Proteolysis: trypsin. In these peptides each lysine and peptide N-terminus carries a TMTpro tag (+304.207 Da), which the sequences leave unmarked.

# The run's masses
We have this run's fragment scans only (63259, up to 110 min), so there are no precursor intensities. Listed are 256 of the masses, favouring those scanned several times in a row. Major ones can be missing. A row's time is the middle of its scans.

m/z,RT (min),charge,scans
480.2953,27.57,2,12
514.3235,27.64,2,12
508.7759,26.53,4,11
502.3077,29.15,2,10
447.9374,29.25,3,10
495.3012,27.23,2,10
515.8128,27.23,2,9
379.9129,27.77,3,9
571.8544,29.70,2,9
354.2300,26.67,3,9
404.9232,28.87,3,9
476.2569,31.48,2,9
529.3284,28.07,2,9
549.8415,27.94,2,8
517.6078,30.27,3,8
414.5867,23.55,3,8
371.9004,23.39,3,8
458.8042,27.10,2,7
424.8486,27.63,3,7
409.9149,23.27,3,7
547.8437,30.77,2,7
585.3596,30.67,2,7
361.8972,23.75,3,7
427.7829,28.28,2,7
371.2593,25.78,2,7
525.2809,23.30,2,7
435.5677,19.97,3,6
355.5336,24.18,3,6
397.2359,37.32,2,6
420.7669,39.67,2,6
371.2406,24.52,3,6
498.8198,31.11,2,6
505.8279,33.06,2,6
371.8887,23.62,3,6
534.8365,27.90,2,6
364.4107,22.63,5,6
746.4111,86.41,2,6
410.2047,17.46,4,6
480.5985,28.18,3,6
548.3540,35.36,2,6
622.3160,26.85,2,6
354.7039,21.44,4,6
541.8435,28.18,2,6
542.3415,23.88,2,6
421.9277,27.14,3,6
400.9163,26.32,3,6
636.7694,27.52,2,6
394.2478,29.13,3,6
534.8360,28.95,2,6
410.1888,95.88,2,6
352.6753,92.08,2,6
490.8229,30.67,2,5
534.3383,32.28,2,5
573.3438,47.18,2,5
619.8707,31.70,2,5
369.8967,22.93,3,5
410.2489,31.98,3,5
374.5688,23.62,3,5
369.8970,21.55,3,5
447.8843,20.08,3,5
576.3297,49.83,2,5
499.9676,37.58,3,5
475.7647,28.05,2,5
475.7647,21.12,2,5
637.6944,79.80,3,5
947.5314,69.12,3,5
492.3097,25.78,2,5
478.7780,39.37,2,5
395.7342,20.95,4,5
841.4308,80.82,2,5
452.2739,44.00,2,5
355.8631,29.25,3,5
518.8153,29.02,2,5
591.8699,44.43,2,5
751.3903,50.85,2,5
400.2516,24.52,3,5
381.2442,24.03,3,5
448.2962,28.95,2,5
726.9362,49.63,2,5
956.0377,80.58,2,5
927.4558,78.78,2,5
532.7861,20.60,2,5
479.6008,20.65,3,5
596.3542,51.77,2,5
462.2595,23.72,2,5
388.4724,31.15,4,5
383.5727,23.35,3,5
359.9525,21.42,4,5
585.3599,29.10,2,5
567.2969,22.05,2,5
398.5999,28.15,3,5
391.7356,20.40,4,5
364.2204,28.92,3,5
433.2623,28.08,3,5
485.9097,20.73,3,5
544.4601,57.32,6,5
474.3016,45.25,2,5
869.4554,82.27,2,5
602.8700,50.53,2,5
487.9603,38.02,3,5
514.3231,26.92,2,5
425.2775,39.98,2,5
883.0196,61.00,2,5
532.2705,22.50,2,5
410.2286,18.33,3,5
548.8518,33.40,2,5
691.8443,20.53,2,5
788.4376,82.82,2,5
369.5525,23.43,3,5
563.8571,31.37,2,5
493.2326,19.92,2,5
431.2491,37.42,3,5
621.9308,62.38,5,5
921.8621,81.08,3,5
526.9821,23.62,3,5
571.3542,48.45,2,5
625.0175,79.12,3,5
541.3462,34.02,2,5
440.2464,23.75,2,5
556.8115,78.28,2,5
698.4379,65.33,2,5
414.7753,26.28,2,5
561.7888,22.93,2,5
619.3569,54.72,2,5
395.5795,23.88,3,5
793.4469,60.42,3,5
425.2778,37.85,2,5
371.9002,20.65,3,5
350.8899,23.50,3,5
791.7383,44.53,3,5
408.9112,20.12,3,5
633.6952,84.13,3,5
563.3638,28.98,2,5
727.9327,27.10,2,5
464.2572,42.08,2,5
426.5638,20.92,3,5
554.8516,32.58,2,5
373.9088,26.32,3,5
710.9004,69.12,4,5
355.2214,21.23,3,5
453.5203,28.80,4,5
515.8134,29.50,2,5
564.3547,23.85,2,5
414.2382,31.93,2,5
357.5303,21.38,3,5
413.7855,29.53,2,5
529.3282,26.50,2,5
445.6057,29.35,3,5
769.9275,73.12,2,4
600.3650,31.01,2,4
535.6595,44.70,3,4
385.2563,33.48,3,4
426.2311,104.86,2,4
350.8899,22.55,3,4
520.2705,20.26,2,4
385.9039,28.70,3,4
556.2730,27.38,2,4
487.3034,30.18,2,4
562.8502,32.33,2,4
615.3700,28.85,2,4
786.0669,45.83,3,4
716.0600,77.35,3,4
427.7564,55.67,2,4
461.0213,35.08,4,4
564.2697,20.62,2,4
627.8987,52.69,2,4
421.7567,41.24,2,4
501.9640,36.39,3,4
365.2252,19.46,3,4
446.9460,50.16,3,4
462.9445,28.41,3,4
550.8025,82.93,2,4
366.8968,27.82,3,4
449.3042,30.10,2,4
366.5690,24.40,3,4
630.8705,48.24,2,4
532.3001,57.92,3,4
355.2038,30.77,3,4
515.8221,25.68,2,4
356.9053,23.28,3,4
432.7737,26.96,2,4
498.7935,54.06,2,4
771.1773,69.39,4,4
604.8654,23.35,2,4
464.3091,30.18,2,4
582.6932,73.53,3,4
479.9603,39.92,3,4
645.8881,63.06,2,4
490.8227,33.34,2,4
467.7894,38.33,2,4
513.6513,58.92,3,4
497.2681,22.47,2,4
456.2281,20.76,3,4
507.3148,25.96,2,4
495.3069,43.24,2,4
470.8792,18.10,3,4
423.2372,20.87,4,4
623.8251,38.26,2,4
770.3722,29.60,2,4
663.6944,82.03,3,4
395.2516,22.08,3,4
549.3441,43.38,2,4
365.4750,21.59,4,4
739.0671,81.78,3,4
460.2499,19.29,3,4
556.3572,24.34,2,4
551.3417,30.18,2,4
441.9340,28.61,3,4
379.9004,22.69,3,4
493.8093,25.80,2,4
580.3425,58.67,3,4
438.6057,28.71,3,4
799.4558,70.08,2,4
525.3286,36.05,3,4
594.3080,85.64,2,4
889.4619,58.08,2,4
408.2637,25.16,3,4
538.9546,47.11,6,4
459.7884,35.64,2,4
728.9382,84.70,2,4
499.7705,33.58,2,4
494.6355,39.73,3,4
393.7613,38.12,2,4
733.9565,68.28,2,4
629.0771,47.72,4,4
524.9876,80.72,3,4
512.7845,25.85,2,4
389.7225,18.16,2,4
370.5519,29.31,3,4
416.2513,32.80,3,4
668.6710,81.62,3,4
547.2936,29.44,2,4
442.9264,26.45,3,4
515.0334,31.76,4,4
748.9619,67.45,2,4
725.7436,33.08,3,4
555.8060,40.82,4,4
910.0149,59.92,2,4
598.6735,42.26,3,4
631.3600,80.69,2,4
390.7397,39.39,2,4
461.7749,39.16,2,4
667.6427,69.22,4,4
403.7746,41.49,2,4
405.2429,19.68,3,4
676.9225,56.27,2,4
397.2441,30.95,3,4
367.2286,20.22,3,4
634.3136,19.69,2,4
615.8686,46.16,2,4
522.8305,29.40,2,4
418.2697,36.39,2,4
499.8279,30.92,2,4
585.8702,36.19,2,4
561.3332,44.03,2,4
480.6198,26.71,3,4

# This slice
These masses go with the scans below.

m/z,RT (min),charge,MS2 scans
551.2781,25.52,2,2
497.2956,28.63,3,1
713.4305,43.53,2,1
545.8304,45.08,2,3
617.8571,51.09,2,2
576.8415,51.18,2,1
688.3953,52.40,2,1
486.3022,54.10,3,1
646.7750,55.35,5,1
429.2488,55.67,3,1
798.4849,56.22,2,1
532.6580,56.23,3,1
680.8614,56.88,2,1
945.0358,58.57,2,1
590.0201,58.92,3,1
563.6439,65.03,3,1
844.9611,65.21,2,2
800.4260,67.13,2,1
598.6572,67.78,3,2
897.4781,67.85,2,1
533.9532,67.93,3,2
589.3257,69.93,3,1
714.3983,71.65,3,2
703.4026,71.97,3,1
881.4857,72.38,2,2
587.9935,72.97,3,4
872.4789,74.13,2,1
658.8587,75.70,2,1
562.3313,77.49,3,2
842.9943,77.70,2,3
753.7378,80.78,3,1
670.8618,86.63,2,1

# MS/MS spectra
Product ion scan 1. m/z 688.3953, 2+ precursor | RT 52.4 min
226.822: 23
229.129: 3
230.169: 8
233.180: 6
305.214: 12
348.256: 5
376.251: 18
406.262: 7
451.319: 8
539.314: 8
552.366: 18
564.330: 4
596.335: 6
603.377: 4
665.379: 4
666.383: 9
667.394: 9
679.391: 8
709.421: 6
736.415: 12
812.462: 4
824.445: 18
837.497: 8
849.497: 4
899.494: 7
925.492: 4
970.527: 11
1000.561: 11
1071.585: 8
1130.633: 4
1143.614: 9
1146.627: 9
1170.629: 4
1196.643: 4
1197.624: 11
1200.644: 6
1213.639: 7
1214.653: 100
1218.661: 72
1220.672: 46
Fragment annotation: tag ion at 305.214, b5 at 736.415, y10 at 970.527, prec-H2O²⁺ at 679.391, y9 at 899.494, b1 at 406.262, b6 at 849.497, b3 at 564.330, b9 at 1130.633, b4 at 665.379, y8 at 812.462, y2-NH3 at 229.129
Ranking:
1. TASTALE[-18.0106]GIAR 40%

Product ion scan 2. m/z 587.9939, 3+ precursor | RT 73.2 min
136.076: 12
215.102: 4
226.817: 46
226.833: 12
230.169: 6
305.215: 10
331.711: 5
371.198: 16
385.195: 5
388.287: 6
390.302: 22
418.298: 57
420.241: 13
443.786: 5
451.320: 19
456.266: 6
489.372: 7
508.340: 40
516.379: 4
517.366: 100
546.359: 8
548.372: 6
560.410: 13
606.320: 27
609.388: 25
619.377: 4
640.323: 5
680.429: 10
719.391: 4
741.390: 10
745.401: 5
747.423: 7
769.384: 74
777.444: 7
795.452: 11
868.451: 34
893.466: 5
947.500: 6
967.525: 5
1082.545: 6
Fragment annotation: b3 at 769.384, y2 at 508.340, b4 at 868.451, b2 at 606.320, y3 at 609.388, y1 at 451.320, b1 at 420.241, imm. Y at 136.076, y5 at 795.452, tag ion at 305.215, a3 at 741.390, y4 at 680.429, y5-H2O at 777.444, b6 at 1082.545, b5 at 967.525, y4-H2O²⁺ at 331.711, int VD at 215.102
Ranking:
1. DWYVVDATGK 99%

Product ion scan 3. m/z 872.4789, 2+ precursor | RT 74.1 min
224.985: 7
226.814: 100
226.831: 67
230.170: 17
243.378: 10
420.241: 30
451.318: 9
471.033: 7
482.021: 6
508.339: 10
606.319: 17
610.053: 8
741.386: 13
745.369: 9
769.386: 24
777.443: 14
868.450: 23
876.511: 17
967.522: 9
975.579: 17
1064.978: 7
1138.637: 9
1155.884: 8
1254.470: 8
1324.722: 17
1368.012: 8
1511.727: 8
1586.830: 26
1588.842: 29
Relative to scan 2, this peptide measures about 18.02 Da lighter. Recurring here: scan 2's b1, b2, b3, b4, b5, y1 and y2. Moved by the same mass: that scan's y5 to 777.443.
Fragment annotation: b1 at 420.241, b3 at 769.386, b4 at 868.450, y7 at 975.579, y9 at 1324.722, b2 at 606.319, y6 at 876.511, y5 at 777.443, a3 at 741.386, y2 at 508.339, y8 at 1138.637, b5 at 967.522, y1 at 451.318
Ranking:
1. DWYVVD[-18.0106]ATGK 50%
2. DWYVVDAT[-18.0106]GK 35%
The fragments leave the site open.

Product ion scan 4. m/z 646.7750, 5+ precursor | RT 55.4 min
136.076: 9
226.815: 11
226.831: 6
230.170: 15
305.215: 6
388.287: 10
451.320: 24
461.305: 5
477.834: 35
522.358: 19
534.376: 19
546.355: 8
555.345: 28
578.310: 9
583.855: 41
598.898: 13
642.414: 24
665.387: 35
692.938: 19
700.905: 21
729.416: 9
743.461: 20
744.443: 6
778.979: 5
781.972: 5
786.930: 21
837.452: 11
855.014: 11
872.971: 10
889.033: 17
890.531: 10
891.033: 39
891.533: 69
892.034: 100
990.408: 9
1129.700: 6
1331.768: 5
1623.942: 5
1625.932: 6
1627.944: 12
Fragment annotation: b6²⁺ at 583.855, b7²⁺ at 665.387, y3²⁺ at 477.834, b5²⁺ at 555.345, y6²⁺ at 642.414, y1 at 451.320, b10²⁺ at 786.930, b8²⁺ at 700.905, y8²⁺ at 743.461, y7²⁺ at 692.938, y2 at 522.358, y4²⁺ at 534.376, y5²⁺ at 598.898, b11²⁺ at 837.452, b12²⁺ at 872.971, b9²⁺ at 729.416, imm. Y at 136.076, b3 at 578.310, tag ion at 305.215, y9²⁺ at 778.979
Ranking:
1. EGSVKGYAGDTATTSEIKAK 99%

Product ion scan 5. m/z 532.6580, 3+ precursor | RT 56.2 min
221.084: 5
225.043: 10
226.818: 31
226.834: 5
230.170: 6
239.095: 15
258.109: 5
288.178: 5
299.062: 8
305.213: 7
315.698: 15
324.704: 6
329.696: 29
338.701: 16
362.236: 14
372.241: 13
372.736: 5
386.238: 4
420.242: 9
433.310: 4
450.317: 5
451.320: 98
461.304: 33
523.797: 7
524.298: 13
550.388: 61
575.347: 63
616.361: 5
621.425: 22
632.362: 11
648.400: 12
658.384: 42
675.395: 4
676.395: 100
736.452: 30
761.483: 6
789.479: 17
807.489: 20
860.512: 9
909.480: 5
Fragment annotation: b4 at 676.395, y1 at 451.320, b3 at 575.347, y2 at 550.388, b4-H2O at 658.384, b2 at 461.304, y4 at 736.452, y3 at 621.425, y5 at 807.489, b5 at 789.479, b1 at 362.236, a4 at 648.400, b6 at 860.512, tag ion at 305.213, a5 at 761.483, int AN[+0.9840]A at 258.109, a2 at 433.310
Ranking:
1. GVNTLAN[+0.9840]AVK 99%

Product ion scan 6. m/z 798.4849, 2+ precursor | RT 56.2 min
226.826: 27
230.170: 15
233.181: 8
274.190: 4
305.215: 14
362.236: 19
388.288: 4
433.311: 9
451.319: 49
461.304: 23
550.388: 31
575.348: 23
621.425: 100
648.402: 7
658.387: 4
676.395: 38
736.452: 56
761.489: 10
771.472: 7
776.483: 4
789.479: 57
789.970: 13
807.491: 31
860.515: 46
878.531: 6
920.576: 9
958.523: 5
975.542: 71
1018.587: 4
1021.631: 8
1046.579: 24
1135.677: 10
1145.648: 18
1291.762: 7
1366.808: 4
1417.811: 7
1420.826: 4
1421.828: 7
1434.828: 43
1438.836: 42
Same neutral mass as scan 5, in a different charge state and at about the same time. Recurring here: that scan's b4, b5, b6, y1, y2, y3, y4 and y5.
Fragment annotation: y3 at 621.425, b7 at 975.542, b5 at 789.479, y4 at 736.452, y1 at 451.319, b6 at 860.515, b4 at 676.395, y5 at 807.491, y2 at 550.388, b8 at 1046.579, b2 at 461.304, b3 at 575.348, b1 at 362.236, b9 at 1145.648, tag ion at 305.215, prec-NH3²⁺ at 789.970, a5 at 761.489, a2 at 433.311, y6 at 920.576, a4 at 648.402, b5-H2O at 771.472, b7-NH3 at 958.523, a8 at 1018.587, b4-H2O at 658.387
Ranking:
1. GVNTLAN[+0.9840]AVK 99%

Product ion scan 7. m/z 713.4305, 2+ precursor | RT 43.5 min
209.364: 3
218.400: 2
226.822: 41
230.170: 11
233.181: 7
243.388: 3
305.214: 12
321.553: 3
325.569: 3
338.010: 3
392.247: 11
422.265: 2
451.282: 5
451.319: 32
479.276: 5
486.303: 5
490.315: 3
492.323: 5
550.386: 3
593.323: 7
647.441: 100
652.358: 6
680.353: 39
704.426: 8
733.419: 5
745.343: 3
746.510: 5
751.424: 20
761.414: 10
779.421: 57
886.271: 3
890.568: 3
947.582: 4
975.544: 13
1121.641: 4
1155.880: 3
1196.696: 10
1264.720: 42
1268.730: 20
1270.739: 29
Fragment annotation: y3 at 647.441, b6 at 779.421, b5 at 680.353, y1 at 451.319, a6 at 751.424, b8 at 975.544, tag ion at 305.214, b1 at 392.247, b6-H2O at 761.414, prec-H2O²⁺ at 704.426, b4 at 593.323, a5 at 652.358, b2 at 479.276, y4 at 746.510, a2 at 451.282, y7 at 947.582, y6 at 890.568, y2 at 550.386
Ranking:
1. SSGGSVPVK 99%

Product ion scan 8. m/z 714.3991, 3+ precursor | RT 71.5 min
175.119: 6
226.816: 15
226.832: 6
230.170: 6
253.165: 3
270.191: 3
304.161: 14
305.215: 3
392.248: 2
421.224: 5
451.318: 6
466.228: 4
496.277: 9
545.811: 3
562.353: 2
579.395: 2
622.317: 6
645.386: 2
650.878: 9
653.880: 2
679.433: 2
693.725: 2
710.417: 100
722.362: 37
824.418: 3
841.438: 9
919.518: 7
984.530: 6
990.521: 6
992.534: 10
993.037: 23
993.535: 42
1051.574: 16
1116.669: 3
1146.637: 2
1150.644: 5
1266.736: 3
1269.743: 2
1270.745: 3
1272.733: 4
Fragment annotation: y12²⁺ at 710.417, b5 at 722.362, y9 at 1051.574, y2 at 304.161, b7²⁺ at 496.277, b10²⁺ at 650.878, y7 at 841.438, b15²⁺ at 919.518, y1 at 175.119, y10 at 1150.644, y7²⁺ at 421.224, y7-NH3 at 824.418, b8²⁺ at 545.811, int IR at 270.191, tag ion at 305.215, b1 at 392.248, y11²⁺ at 653.880
Ranking:
1. SAGSDIRVPLPPLTEER 99%

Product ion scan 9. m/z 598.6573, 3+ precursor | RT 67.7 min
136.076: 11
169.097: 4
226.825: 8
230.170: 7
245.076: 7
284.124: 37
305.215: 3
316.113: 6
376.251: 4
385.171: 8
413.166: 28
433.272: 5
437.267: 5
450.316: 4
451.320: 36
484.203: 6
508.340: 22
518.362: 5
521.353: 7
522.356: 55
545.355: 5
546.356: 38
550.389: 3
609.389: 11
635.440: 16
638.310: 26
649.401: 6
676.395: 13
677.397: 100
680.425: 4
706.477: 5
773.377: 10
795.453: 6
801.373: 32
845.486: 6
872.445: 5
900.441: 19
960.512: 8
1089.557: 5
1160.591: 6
Compared with scan 2, the neutral mass is about 31.99 Da heavier. Recurring here: that scan's y1, y2, y3, y4 and y5. Shifted by that mass: scan 2's b2 to 638.310, b3 to 801.373, b4 to 900.441.
Fragment annotation: y1 at 451.320, b3 at 801.373, b2 at 638.310, y2 at 508.340, b4 at 900.441, imm. Y at 136.076, y3 at 609.389, a3 at 773.377, y5 at 795.453, a4 at 872.445, y4 at 680.425, tag ion at 305.215
Ranking:
1. DW[+31.9898]YVVDATGK 90%

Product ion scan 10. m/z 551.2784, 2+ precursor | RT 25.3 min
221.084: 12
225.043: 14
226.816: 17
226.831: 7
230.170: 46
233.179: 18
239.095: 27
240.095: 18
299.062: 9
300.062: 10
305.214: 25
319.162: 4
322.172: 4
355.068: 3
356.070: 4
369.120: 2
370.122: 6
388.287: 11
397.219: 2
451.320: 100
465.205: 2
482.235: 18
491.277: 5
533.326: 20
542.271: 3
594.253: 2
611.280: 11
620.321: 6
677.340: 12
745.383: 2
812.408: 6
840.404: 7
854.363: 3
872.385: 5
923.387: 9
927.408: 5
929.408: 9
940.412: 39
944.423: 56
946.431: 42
Fragment annotation: tag ion at 305.214, y4 at 482.235, b4 at 677.340, y5 at 611.280, b5 at 840.404, b3 at 620.321, a5 at 812.408, b2 at 491.277, prec-H2O²⁺ at 542.271, y5-NH3 at 594.253, y4-NH3 at 465.205
Ranking:
1. GEEGYSR 90%

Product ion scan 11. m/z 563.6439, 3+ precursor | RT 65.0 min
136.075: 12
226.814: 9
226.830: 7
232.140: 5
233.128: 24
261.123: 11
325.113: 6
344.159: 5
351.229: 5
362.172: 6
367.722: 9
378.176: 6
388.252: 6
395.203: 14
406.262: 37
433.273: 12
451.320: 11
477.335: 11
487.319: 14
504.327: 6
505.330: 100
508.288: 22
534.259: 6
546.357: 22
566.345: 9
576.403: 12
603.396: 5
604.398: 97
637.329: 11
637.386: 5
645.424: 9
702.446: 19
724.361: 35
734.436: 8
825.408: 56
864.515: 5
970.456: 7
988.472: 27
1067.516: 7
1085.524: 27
Fragment annotation: b2 at 505.330, b3 at 604.398, y7 at 825.408, b1 at 406.262, y6 at 724.361, y9 at 1085.524, y8 at 988.472, int PY-CO at 233.128, y4 at 508.288, y3 at 395.203, b2-H2O at 487.319, a3 at 576.403, imm. Y at 136.075, y5 at 637.329, a2 at 477.335, int PY at 261.123, y8-H2O at 970.456, y9-H2O at 1067.516, y3-NH3 at 378.176, y9-H2O²⁺ at 534.259, int PYT at 362.172, y2 at 232.140, int PYT-H2O at 344.159, b5 at 864.515
Ranking:
1. TVVPYTSEIYGR 99%

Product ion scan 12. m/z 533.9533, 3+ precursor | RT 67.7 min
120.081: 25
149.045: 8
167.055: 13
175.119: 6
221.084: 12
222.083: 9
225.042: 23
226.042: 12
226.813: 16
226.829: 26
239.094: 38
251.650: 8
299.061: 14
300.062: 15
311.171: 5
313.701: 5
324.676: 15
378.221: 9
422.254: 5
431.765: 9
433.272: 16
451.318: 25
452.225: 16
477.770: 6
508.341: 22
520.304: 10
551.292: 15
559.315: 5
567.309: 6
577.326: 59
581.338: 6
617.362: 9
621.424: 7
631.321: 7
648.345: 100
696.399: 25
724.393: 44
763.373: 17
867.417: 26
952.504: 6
Fragment annotation: y5 at 648.345, b3 at 577.326, b4 at 724.393, imm. F at 120.081, a4 at 696.399, y6 at 763.373, b1 at 433.272, y3 at 452.225, y5²⁺ at 324.676, y4 at 551.292, b2 at 520.304, y5-NH3 at 631.321, y1 at 175.119, b6 at 952.504, b3-H2O at 559.315, int PVN at 311.171
Ranking:
1. QSGFLDPVNYR 99%

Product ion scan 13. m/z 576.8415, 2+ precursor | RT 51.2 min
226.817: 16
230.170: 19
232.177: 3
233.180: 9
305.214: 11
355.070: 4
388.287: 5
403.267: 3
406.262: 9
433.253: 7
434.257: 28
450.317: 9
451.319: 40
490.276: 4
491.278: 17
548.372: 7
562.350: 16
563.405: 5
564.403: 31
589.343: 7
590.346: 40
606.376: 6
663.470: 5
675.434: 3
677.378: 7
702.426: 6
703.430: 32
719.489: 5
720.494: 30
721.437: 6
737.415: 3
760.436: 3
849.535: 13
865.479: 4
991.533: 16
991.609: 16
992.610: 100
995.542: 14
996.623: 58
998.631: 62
Fragment annotation: tag ion at 305.214, b1 at 406.262, b3 at 606.376, b5 at 865.479, b4 at 737.415
Ranking:
1. TVTMQIR 90%

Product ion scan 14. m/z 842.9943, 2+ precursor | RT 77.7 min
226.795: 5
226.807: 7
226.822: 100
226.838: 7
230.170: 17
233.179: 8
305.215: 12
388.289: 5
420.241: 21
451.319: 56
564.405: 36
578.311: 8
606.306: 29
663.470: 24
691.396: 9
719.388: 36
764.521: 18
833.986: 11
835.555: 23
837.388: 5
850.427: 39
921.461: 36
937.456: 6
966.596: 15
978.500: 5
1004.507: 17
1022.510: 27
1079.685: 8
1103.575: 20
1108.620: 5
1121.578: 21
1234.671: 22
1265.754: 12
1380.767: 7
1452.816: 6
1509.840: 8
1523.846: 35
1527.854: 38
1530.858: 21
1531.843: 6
Fragment annotation: y1 at 451.319, b5 at 850.427, b4 at 719.388, y2 at 564.405, b6 at 921.461, b3 at 606.306, b7 at 1022.510, y3 at 663.470, y5 at 835.555, b9 at 1234.671, b8 at 1121.578, b1 at 420.241, b8-H2O at 1103.575, y4 at 764.521, b7-H2O at 1004.507, y6 at 966.596, y9 at 1265.754, tag ion at 305.215, prec-H2O²⁺ at 833.986, a4 at 691.396, a3 at 578.311, y7 at 1079.685
Ranking:
1. DGELMATVLK 99%

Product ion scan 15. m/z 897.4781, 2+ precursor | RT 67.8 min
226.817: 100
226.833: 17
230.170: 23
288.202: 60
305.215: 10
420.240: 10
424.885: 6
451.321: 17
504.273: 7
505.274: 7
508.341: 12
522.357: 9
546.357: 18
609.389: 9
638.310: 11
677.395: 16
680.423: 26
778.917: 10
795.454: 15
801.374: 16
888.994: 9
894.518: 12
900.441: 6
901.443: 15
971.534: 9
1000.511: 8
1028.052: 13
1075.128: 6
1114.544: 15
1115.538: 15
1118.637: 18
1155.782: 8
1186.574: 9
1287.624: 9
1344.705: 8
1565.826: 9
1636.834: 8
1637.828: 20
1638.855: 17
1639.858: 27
Same neutral mass as scan 9, at another charge and at about the same time. The peaks in common include scan 9's b2, b3, b4, y1, y2, y3, y4 and y5.
Fragment annotation: y4 at 680.423, y1 at 451.321, b3 at 801.374, b6 iso1 at 1115.538, y5 at 795.454, b6 at 1114.544, y2 at 508.341, y6 at 894.518, b2 at 638.310, b1 at 420.240, tag ion at 305.215, y3 at 609.389, b4 at 900.441
Ranking:
1. DW[+31.9898]YVVDATGK 90%

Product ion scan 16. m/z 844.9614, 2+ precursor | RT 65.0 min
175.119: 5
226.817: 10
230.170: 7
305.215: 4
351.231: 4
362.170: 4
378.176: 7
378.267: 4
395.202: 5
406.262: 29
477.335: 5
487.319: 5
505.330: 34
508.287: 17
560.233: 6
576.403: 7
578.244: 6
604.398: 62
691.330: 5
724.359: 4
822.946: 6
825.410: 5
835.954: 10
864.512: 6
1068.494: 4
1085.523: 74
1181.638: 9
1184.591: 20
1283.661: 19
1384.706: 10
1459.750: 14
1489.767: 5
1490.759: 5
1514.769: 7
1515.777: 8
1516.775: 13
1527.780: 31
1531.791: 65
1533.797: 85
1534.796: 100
Same neutral mass as scan 11, at another charge and at about the same time. Shared peaks include scan 11's b2, b3, b5, y3, y4, y6, y7 and y9.
Fragment annotation: y9 at 1085.523, b3 at 604.398, b2 at 505.330, b1 at 406.262, y10 at 1184.591, y11 at 1283.661, y4 at 508.287, prec-H2O²⁺ at 835.954, b8 at 1181.638, y3-NH3 at 378.176, a3 at 576.403, int PYTSE at 578.244, b5 at 864.512, b2-H2O at 487.319, int PYTSEI at 691.330, y7 at 825.410, a2 at 477.335, y3 at 395.202, y1 at 175.119, tag ion at 305.215, a1 at 378.267, y9-NH3 at 1068.494, int PYT at 362.170, y6 at 724.359
Ranking:
1. TVVPYTSEIYGR 99%

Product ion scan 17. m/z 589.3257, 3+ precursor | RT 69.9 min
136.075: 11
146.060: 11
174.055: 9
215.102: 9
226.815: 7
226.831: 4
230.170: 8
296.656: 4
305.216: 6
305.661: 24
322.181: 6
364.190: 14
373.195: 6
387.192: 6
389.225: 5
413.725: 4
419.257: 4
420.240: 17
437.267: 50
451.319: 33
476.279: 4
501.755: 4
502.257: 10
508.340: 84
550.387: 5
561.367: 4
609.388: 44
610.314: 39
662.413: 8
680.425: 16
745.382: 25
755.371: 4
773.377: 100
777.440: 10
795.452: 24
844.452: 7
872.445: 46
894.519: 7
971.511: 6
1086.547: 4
Against scan 2, the neutral mass is about 4.00 Da heavier. Recurring here: scan 2's b1, y1, y2, y3, y4 and y5. Shifted by that mass: that scan's b2 to 610.314, b3 to 773.377, b4 to 872.445, b5 to 971.511, b6 to 1086.547.
Fragment annotation: b3 at 773.377, y2 at 508.340, b4 at 872.445, y3 at 609.388, b2 at 610.314, y1 at 451.319, a3 at 745.382, y5 at 795.452, b1 at 420.240, y4 at 680.425, imm. Y at 136.075, y5-H2O at 777.440, int VD at 215.102, y4-H2O at 662.413, a4 at 844.452, y6 at 894.519, tag ion at 305.216, b5 at 971.511, y5-H2O²⁺ at 389.225, b6 at 1086.547, b3-H2O at 755.371
Ranking:
1. DW[+3.9949]YVVDATGK 90%

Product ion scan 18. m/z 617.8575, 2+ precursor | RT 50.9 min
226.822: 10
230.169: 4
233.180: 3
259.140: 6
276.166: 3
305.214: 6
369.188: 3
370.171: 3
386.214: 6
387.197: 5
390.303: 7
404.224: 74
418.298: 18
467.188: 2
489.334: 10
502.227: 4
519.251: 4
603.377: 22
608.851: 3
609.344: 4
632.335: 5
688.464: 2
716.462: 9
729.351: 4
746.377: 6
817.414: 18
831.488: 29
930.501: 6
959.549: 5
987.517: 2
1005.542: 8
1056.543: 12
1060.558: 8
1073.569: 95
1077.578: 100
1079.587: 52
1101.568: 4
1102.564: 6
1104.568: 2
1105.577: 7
Fragment annotation: y3 at 404.224, b5 at 831.488, b3 at 603.377, y7 at 817.414, b1 at 418.298, b2 at 489.334, b4 at 716.462, a1 at 390.303, tag ion at 305.214, y3-H2O at 386.214, y6 at 746.377, y2-NH3 at 259.140, y3-NH3 at 387.197, b6 at 959.549, y5 at 632.335, y6-NH3 at 729.351, y4 at 519.251, prec-NH3²⁺ at 609.344, y4-NH3 at 502.227, y2 at 276.166, prec-H2O²⁺ at 608.851, a4 at 688.464
Ranking:
1. LANLDQTR 99%

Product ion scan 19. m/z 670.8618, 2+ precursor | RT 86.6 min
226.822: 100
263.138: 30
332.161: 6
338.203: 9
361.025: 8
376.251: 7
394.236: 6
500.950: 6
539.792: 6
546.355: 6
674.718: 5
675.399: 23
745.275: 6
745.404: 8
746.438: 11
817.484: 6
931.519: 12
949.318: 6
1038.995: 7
Fragment annotation: y2 at 263.138, b4 at 675.399, b7 at 931.519, b5 at 746.438, b1 at 376.251, b3 at 546.355, b6 at 817.484
Ranking:
1. AGIEAANFPF 99%

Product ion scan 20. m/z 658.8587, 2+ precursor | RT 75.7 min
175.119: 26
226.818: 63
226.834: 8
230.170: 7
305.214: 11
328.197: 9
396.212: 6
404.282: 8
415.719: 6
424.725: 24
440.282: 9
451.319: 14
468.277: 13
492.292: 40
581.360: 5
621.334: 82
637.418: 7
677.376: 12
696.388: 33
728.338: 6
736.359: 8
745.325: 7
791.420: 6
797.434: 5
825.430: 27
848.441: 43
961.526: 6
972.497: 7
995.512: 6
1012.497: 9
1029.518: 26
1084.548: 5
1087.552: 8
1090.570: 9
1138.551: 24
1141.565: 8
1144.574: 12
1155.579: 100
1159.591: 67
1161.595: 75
Fragment annotation: y5 at 621.334, y4 at 492.292, b3 at 696.388, b4 at 825.430, y1 at 175.119, b6 at 1029.518, b1 at 468.277, tag ion at 305.214, y3-NH3 at 328.197, a1 at 440.282, y6 at 736.359, b5 at 972.497, a4 at 797.434, b2 at 581.360
Ranking:
1. YLDEFGIR 99%

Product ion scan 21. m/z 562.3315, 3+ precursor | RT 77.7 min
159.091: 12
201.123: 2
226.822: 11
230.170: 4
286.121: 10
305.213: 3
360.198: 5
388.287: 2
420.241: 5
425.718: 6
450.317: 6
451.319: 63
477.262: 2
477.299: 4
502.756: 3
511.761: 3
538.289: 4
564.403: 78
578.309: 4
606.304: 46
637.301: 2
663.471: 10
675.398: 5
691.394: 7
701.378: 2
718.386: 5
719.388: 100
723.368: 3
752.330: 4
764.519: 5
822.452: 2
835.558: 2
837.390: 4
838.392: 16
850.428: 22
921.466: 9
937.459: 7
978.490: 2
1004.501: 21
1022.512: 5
Same neutral mass as scan 14, at another charge and at about the same time. Shared peaks include that scan's b5, b6, b7, y1, y2, y3, y4 and y5.
Fragment annotation: b4 at 719.388, y2 at 564.403, y1 at 451.319, b3 at 606.304, b5 at 850.428, b7-H2O at 1004.501, y3 at 663.471, b6 at 921.466, a4 at 691.394, y4 at 764.519, b1 at 420.241, b7 at 1022.512, a3 at 578.309, tag ion at 305.213, b4-H2O at 701.378, b2 at 477.262, y5 at 835.558, int TV at 201.123
Ranking:
1. DGELMATVLK 99%

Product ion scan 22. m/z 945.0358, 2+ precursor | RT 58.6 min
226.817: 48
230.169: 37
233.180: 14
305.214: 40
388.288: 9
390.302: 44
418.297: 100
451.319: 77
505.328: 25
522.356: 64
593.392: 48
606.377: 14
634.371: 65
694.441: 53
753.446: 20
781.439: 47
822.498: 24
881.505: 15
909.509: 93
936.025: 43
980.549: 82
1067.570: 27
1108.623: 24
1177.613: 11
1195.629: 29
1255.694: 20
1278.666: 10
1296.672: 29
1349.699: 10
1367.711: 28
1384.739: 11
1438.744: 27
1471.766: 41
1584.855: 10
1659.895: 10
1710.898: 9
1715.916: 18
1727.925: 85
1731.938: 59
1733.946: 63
Fragment annotation: b1 at 418.297, y1 at 451.319, b3 at 634.371, y2 at 522.356, y4 at 694.441, y3 at 593.392, b4 at 781.439, a1 at 390.302, prec-H2O²⁺ at 936.025, y11 at 1471.766, tag ion at 305.214, b8 at 1195.629, b9 at 1296.672, b10 at 1367.711, b11 at 1438.744, b7 at 1067.570, b2 at 505.328, y8 at 1108.623, y5 at 822.498, y9 at 1255.694, a4 at 753.446, a3 at 606.377, b8-H2O at 1177.613, y10 at 1384.739, b10-H2O at 1349.699, b9-H2O at 1278.666
Ranking:
1. ISEFQASQTAAK 99%

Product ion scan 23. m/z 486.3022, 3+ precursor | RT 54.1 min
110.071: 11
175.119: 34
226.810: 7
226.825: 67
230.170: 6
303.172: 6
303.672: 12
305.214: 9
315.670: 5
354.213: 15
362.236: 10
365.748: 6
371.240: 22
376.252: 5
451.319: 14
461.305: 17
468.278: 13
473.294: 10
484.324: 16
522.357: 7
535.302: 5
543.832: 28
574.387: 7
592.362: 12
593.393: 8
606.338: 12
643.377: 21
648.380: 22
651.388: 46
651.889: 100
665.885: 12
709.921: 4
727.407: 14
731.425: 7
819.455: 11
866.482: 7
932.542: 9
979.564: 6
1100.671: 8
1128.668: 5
Fragment annotation: y1 at 175.119, b7²⁺ at 543.832, y3 at 371.240, b2 at 461.305, y4 at 484.324, y3-NH3 at 354.213, y6 at 727.407, b8²⁺ at 592.362, b1 at 362.236, tag ion at 305.214, y7-NH3 at 866.482, b3 at 574.387, b4²⁺ at 365.748, y8-NH3 at 979.564
Ranking:
1. GVLRNELPVR 99%

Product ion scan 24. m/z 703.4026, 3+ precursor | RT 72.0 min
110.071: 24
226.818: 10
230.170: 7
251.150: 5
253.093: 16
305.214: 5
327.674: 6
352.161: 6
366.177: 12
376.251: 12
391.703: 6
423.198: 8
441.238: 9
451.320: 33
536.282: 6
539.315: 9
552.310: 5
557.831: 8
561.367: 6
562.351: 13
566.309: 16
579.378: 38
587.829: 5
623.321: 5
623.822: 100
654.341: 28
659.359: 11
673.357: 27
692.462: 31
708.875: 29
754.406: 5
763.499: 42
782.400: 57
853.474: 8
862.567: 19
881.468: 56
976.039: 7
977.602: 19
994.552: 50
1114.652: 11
Fragment annotation: b8²⁺ at 623.822, b4 at 782.400, b5 at 881.468, b6 at 994.552, y4 at 763.499, y2 at 579.378, y1 at 451.320, y3 at 692.462, b10²⁺ at 708.875, b3 at 654.341, b9²⁺ at 673.357, imm. H at 110.071, y6 at 977.602, y5 at 862.567, b7²⁺ at 566.309, int HD at 253.093, y2-NH3 at 562.351, int LHD at 366.177, b1 at 376.251, y7 at 1114.652, b2 at 539.315, y7²⁺ at 557.831, a5 at 853.474, int HDVA at 423.198, y2-H2O at 561.367, int HDV at 352.161, tag ion at 305.214, int LH at 251.150, a4 at 754.406
Ranking:
1. AYDQVLHDVAIQK 99%

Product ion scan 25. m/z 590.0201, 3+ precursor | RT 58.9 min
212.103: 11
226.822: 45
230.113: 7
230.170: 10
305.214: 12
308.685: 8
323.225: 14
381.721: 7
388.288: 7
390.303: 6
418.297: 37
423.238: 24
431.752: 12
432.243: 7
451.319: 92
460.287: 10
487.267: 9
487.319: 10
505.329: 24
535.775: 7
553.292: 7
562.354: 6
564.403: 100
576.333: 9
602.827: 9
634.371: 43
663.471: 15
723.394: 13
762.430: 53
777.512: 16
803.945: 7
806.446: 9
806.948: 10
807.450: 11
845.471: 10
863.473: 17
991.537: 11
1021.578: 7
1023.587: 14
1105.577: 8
Fragment annotation: y2 at 564.403, y1 at 451.319, b4 at 762.430, b3 at 634.371, b1 at 418.297, b2 at 505.329, b5 at 863.473, y4 at 777.512, y3 at 663.471, tag ion at 305.214, b6 at 991.537, int QT-H2O at 212.103, b2-H2O at 487.319, b5-H2O at 845.471, b7 at 1105.577, int QT at 230.113, a1 at 390.303
Ranking:
1. ISEQTQNVLK 99%

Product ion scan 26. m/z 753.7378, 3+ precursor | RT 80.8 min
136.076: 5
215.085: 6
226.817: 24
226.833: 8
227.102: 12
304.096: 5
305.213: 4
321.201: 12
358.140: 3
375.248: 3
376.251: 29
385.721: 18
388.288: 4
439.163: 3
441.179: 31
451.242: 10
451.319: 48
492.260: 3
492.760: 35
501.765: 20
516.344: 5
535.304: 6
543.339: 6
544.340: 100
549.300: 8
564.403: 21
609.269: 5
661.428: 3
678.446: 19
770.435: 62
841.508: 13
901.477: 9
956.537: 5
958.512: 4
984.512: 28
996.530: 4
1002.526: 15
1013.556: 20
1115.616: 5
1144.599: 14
Fragment annotation: b3 at 544.340, b5 at 770.435, y1 at 451.319, b1 at 376.251, b7-H2O at 984.512, y2 at 564.403, y6 at 1013.556, y3 at 678.446, b7 at 1002.526, y7 at 1144.599, y4 at 841.508, int PE at 227.102, b6 at 901.477, int MGD at 304.096, y5 at 956.537, imm. Y at 136.076, b8 at 1115.616, a3 at 516.344, y6-NH3 at 996.530, tag ion at 305.213, int PEM at 358.140
Ranking:
1. APAPEMTIMGDYNLK 99%

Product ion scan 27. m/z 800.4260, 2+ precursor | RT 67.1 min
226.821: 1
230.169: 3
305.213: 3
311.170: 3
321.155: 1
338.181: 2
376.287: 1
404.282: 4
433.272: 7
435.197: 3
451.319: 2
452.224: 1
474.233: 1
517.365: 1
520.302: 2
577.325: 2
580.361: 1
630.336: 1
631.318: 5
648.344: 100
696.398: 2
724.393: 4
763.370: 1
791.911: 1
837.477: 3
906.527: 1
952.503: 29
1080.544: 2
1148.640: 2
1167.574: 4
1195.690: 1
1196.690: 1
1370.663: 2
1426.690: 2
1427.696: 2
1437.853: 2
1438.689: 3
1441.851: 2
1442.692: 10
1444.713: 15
The same neutral mass as scan 12, in a different charge state. Recurring here: scan 12's b1, b2, b3, b4, b6, y3, y5 and y6.
Fragment annotation: y5 at 648.344, b6 at 952.503, b1 at 433.272, y5-NH3 at 631.318, b4 at 724.393, y10 at 1167.574, b5 at 837.477, y3-NH3 at 435.197, tag ion at 305.213, int PVN at 311.170, b3 at 577.325, b2 at 520.302, a4 at 696.398, y9 at 1080.544, y2 at 338.181, int PVNY at 474.233, y6 at 763.370, y3 at 452.224, y2-NH3 at 321.155, prec-NH3²⁺ at 791.911
Ranking:
1. QSGFLDPVNYR 99%

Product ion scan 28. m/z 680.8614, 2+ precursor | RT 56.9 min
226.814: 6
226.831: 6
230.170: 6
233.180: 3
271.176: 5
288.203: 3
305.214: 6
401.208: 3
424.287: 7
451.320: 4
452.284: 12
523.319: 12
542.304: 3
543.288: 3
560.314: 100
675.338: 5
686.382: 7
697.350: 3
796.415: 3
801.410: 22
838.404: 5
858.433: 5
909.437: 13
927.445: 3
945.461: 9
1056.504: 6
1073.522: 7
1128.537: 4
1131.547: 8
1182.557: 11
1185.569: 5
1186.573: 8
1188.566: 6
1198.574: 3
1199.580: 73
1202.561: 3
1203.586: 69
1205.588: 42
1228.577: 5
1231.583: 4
Fragment annotation: y5 at 560.314, b4 at 801.410, y8 at 909.437, b1 at 452.284, b2 at 523.319, b6 at 945.461, b3 at 686.382, b7 at 1073.522, a1 at 424.287, tag ion at 305.214, b7-NH3 at 1056.504, b5 at 858.433, y7 at 838.404, y2-NH3 at 271.176, y6 at 675.338, b6-H2O at 927.445, y2 at 288.203, y5-NH3 at 543.288, y5-H2O at 542.304
Ranking:
1. FAYDGSQLR 99%

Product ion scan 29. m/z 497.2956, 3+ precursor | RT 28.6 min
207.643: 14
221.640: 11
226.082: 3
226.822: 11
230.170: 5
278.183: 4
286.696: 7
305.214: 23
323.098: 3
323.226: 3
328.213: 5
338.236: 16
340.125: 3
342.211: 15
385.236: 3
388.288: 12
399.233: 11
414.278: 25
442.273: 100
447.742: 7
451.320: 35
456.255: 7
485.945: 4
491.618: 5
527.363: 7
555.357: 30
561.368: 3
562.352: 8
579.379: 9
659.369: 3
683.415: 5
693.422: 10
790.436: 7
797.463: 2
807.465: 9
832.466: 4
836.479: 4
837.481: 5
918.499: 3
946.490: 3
Fragment annotation: b1 at 442.273, y1 at 451.320, b2 at 555.357, a1 at 414.278, tag ion at 305.214, b3²⁺ at 342.211, b1²⁺ at 221.640, b4²⁺ at 399.233, y3 at 693.422, y2 at 579.379, y4 at 807.465, y2-NH3 at 562.352, b5²⁺ at 456.255, b5-NH3²⁺ at 447.742, y4-NH3 at 790.436, a2 at 527.363, b3 at 683.415, prec-NH3³⁺ at 491.618, b2²⁺ at 278.183, y5-NH3 at 918.499, y2-H2O at 561.368, b4 at 797.463
Ranking:
1. HIQNNQK 99%

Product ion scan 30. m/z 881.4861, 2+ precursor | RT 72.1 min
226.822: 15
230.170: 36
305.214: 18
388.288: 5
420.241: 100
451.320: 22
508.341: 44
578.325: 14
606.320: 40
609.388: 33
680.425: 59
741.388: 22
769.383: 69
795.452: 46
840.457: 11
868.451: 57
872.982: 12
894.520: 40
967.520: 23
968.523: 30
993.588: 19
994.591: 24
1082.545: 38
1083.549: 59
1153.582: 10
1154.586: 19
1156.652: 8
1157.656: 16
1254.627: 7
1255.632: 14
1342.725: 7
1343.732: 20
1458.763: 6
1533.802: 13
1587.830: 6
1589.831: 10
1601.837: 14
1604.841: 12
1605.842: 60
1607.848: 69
The same neutral mass as scan 2, at another charge. The peaks in common include that scan's b4, b5, b6, y1, y2, y3, y4 and y5.
Fragment annotation: b1 at 420.241, b3 at 769.383, y4 at 680.425, b4 at 868.451, y5 at 795.452, y2 at 508.341, y6 at 894.520, b2 at 606.320, b6 at 1082.545, y3 at 609.388, y7 iso1 at 994.591, b5 at 967.520, y1 at 451.320, a3 at 741.388, y7 at 993.588, tag ion at 305.214, a2 at 578.325, a4 at 840.457, b7 at 1153.582, y8 at 1156.652, y9 at 1342.725, b8 at 1254.627
Ranking:
1. DWYVVDATGK 99%

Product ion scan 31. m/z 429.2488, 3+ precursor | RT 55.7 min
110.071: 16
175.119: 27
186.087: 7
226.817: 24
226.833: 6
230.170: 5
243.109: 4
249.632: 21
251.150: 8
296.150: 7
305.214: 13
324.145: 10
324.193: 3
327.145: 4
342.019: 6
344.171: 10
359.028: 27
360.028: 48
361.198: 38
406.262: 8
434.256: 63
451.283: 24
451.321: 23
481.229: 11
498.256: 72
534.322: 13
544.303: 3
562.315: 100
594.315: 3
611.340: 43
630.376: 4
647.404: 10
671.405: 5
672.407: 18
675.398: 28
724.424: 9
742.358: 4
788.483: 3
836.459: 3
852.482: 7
Fragment annotation: b2 at 562.315, y3 at 498.256, b1 at 434.256, y4 at 611.340, y2 at 361.198, b3 at 675.398, y1 at 175.119, y3²⁺ at 249.632, imm. H at 110.071, tag ion at 305.214, a2 at 534.322, y3-NH3 at 481.229, y2-NH3 at 344.171, a3 at 647.404, int HW at 324.145, y5 at 724.424, a1 at 406.262, int IH at 251.150, int HW-CO at 296.150, y6 at 852.482, b2-H2O at 544.303, y4-NH3 at 594.315, b4 at 788.483
Ranking:
1. EQIIHWR 99%

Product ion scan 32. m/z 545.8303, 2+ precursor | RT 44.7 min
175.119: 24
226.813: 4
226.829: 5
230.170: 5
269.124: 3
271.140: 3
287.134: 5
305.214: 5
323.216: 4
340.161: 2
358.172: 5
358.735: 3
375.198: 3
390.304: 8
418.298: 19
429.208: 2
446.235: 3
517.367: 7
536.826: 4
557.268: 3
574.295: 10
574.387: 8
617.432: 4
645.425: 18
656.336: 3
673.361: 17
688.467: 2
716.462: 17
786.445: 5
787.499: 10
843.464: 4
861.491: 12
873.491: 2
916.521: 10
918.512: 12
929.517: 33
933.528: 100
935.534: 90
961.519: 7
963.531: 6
Fragment annotation: y1 at 175.119, b1 at 418.298, b4 at 645.425, y7 at 673.361, b5 at 716.462, b6 at 787.499, y6 at 574.295, b3 at 574.387, a1 at 390.304, b2 at 517.367, y3-NH3 at 358.172, y2-NH3 at 287.134, tag ion at 305.214, prec-H2O²⁺ at 536.826, a4 at 617.432, y6-NH3 at 557.268, y7-NH3 at 656.336, y4 at 446.235, y3 at 375.198, int GAAA at 271.140, y4-NH3 at 429.208, a5 at 688.467
Ranking:
1. LVGAAAER 99%

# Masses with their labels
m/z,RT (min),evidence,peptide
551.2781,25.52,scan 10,GEEGYSR
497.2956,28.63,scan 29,HIQNNQK
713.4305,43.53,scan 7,SSGGSVPVK
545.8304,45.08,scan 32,LVGAAAER
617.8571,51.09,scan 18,LANLDQTR
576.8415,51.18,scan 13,TVTMQIR
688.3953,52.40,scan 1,TASTALE[-18.0106]GIAR (only a guess)
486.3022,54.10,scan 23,GVLRNELPVR
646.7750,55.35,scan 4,EGSVKGYAGDTATTSEIKAK
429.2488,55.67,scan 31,EQIIHWR
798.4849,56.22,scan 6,GVNTLAN[+0.9840]AVK
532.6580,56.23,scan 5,GVNTLAN[+0.9840]AVK
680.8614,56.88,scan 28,FAYDGSQLR
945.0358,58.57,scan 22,ISEFQASQTAAK
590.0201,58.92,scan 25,ISEQTQNVLK
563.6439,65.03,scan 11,TVVPYTSEIYGR
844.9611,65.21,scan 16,TVVPYTSEIYGR
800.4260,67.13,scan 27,QSGFLDPVNYR
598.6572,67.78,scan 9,DW[+31.9898]YVVDATGK
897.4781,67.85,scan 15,DW[+31.9898]YVVDATGK
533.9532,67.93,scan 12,QSGFLDPVNYR
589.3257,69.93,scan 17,DW[+3.9949]YVVDATGK
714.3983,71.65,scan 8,SAGSDIRVPLPPLTEER
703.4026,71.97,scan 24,AYDQVLHDVAIQK
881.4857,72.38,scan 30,DWYVVDATGK
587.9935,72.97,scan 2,DWYVVDATGK
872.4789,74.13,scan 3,DWYVVD[-18.0106]ATGK (site uncertain)
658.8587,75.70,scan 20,YLDEFGIR
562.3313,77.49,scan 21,DGELMATVLK
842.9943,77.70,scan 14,DGELMATVLK
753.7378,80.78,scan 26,APAPEMTIMGDYNLK
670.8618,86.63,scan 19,AGIEAANFPF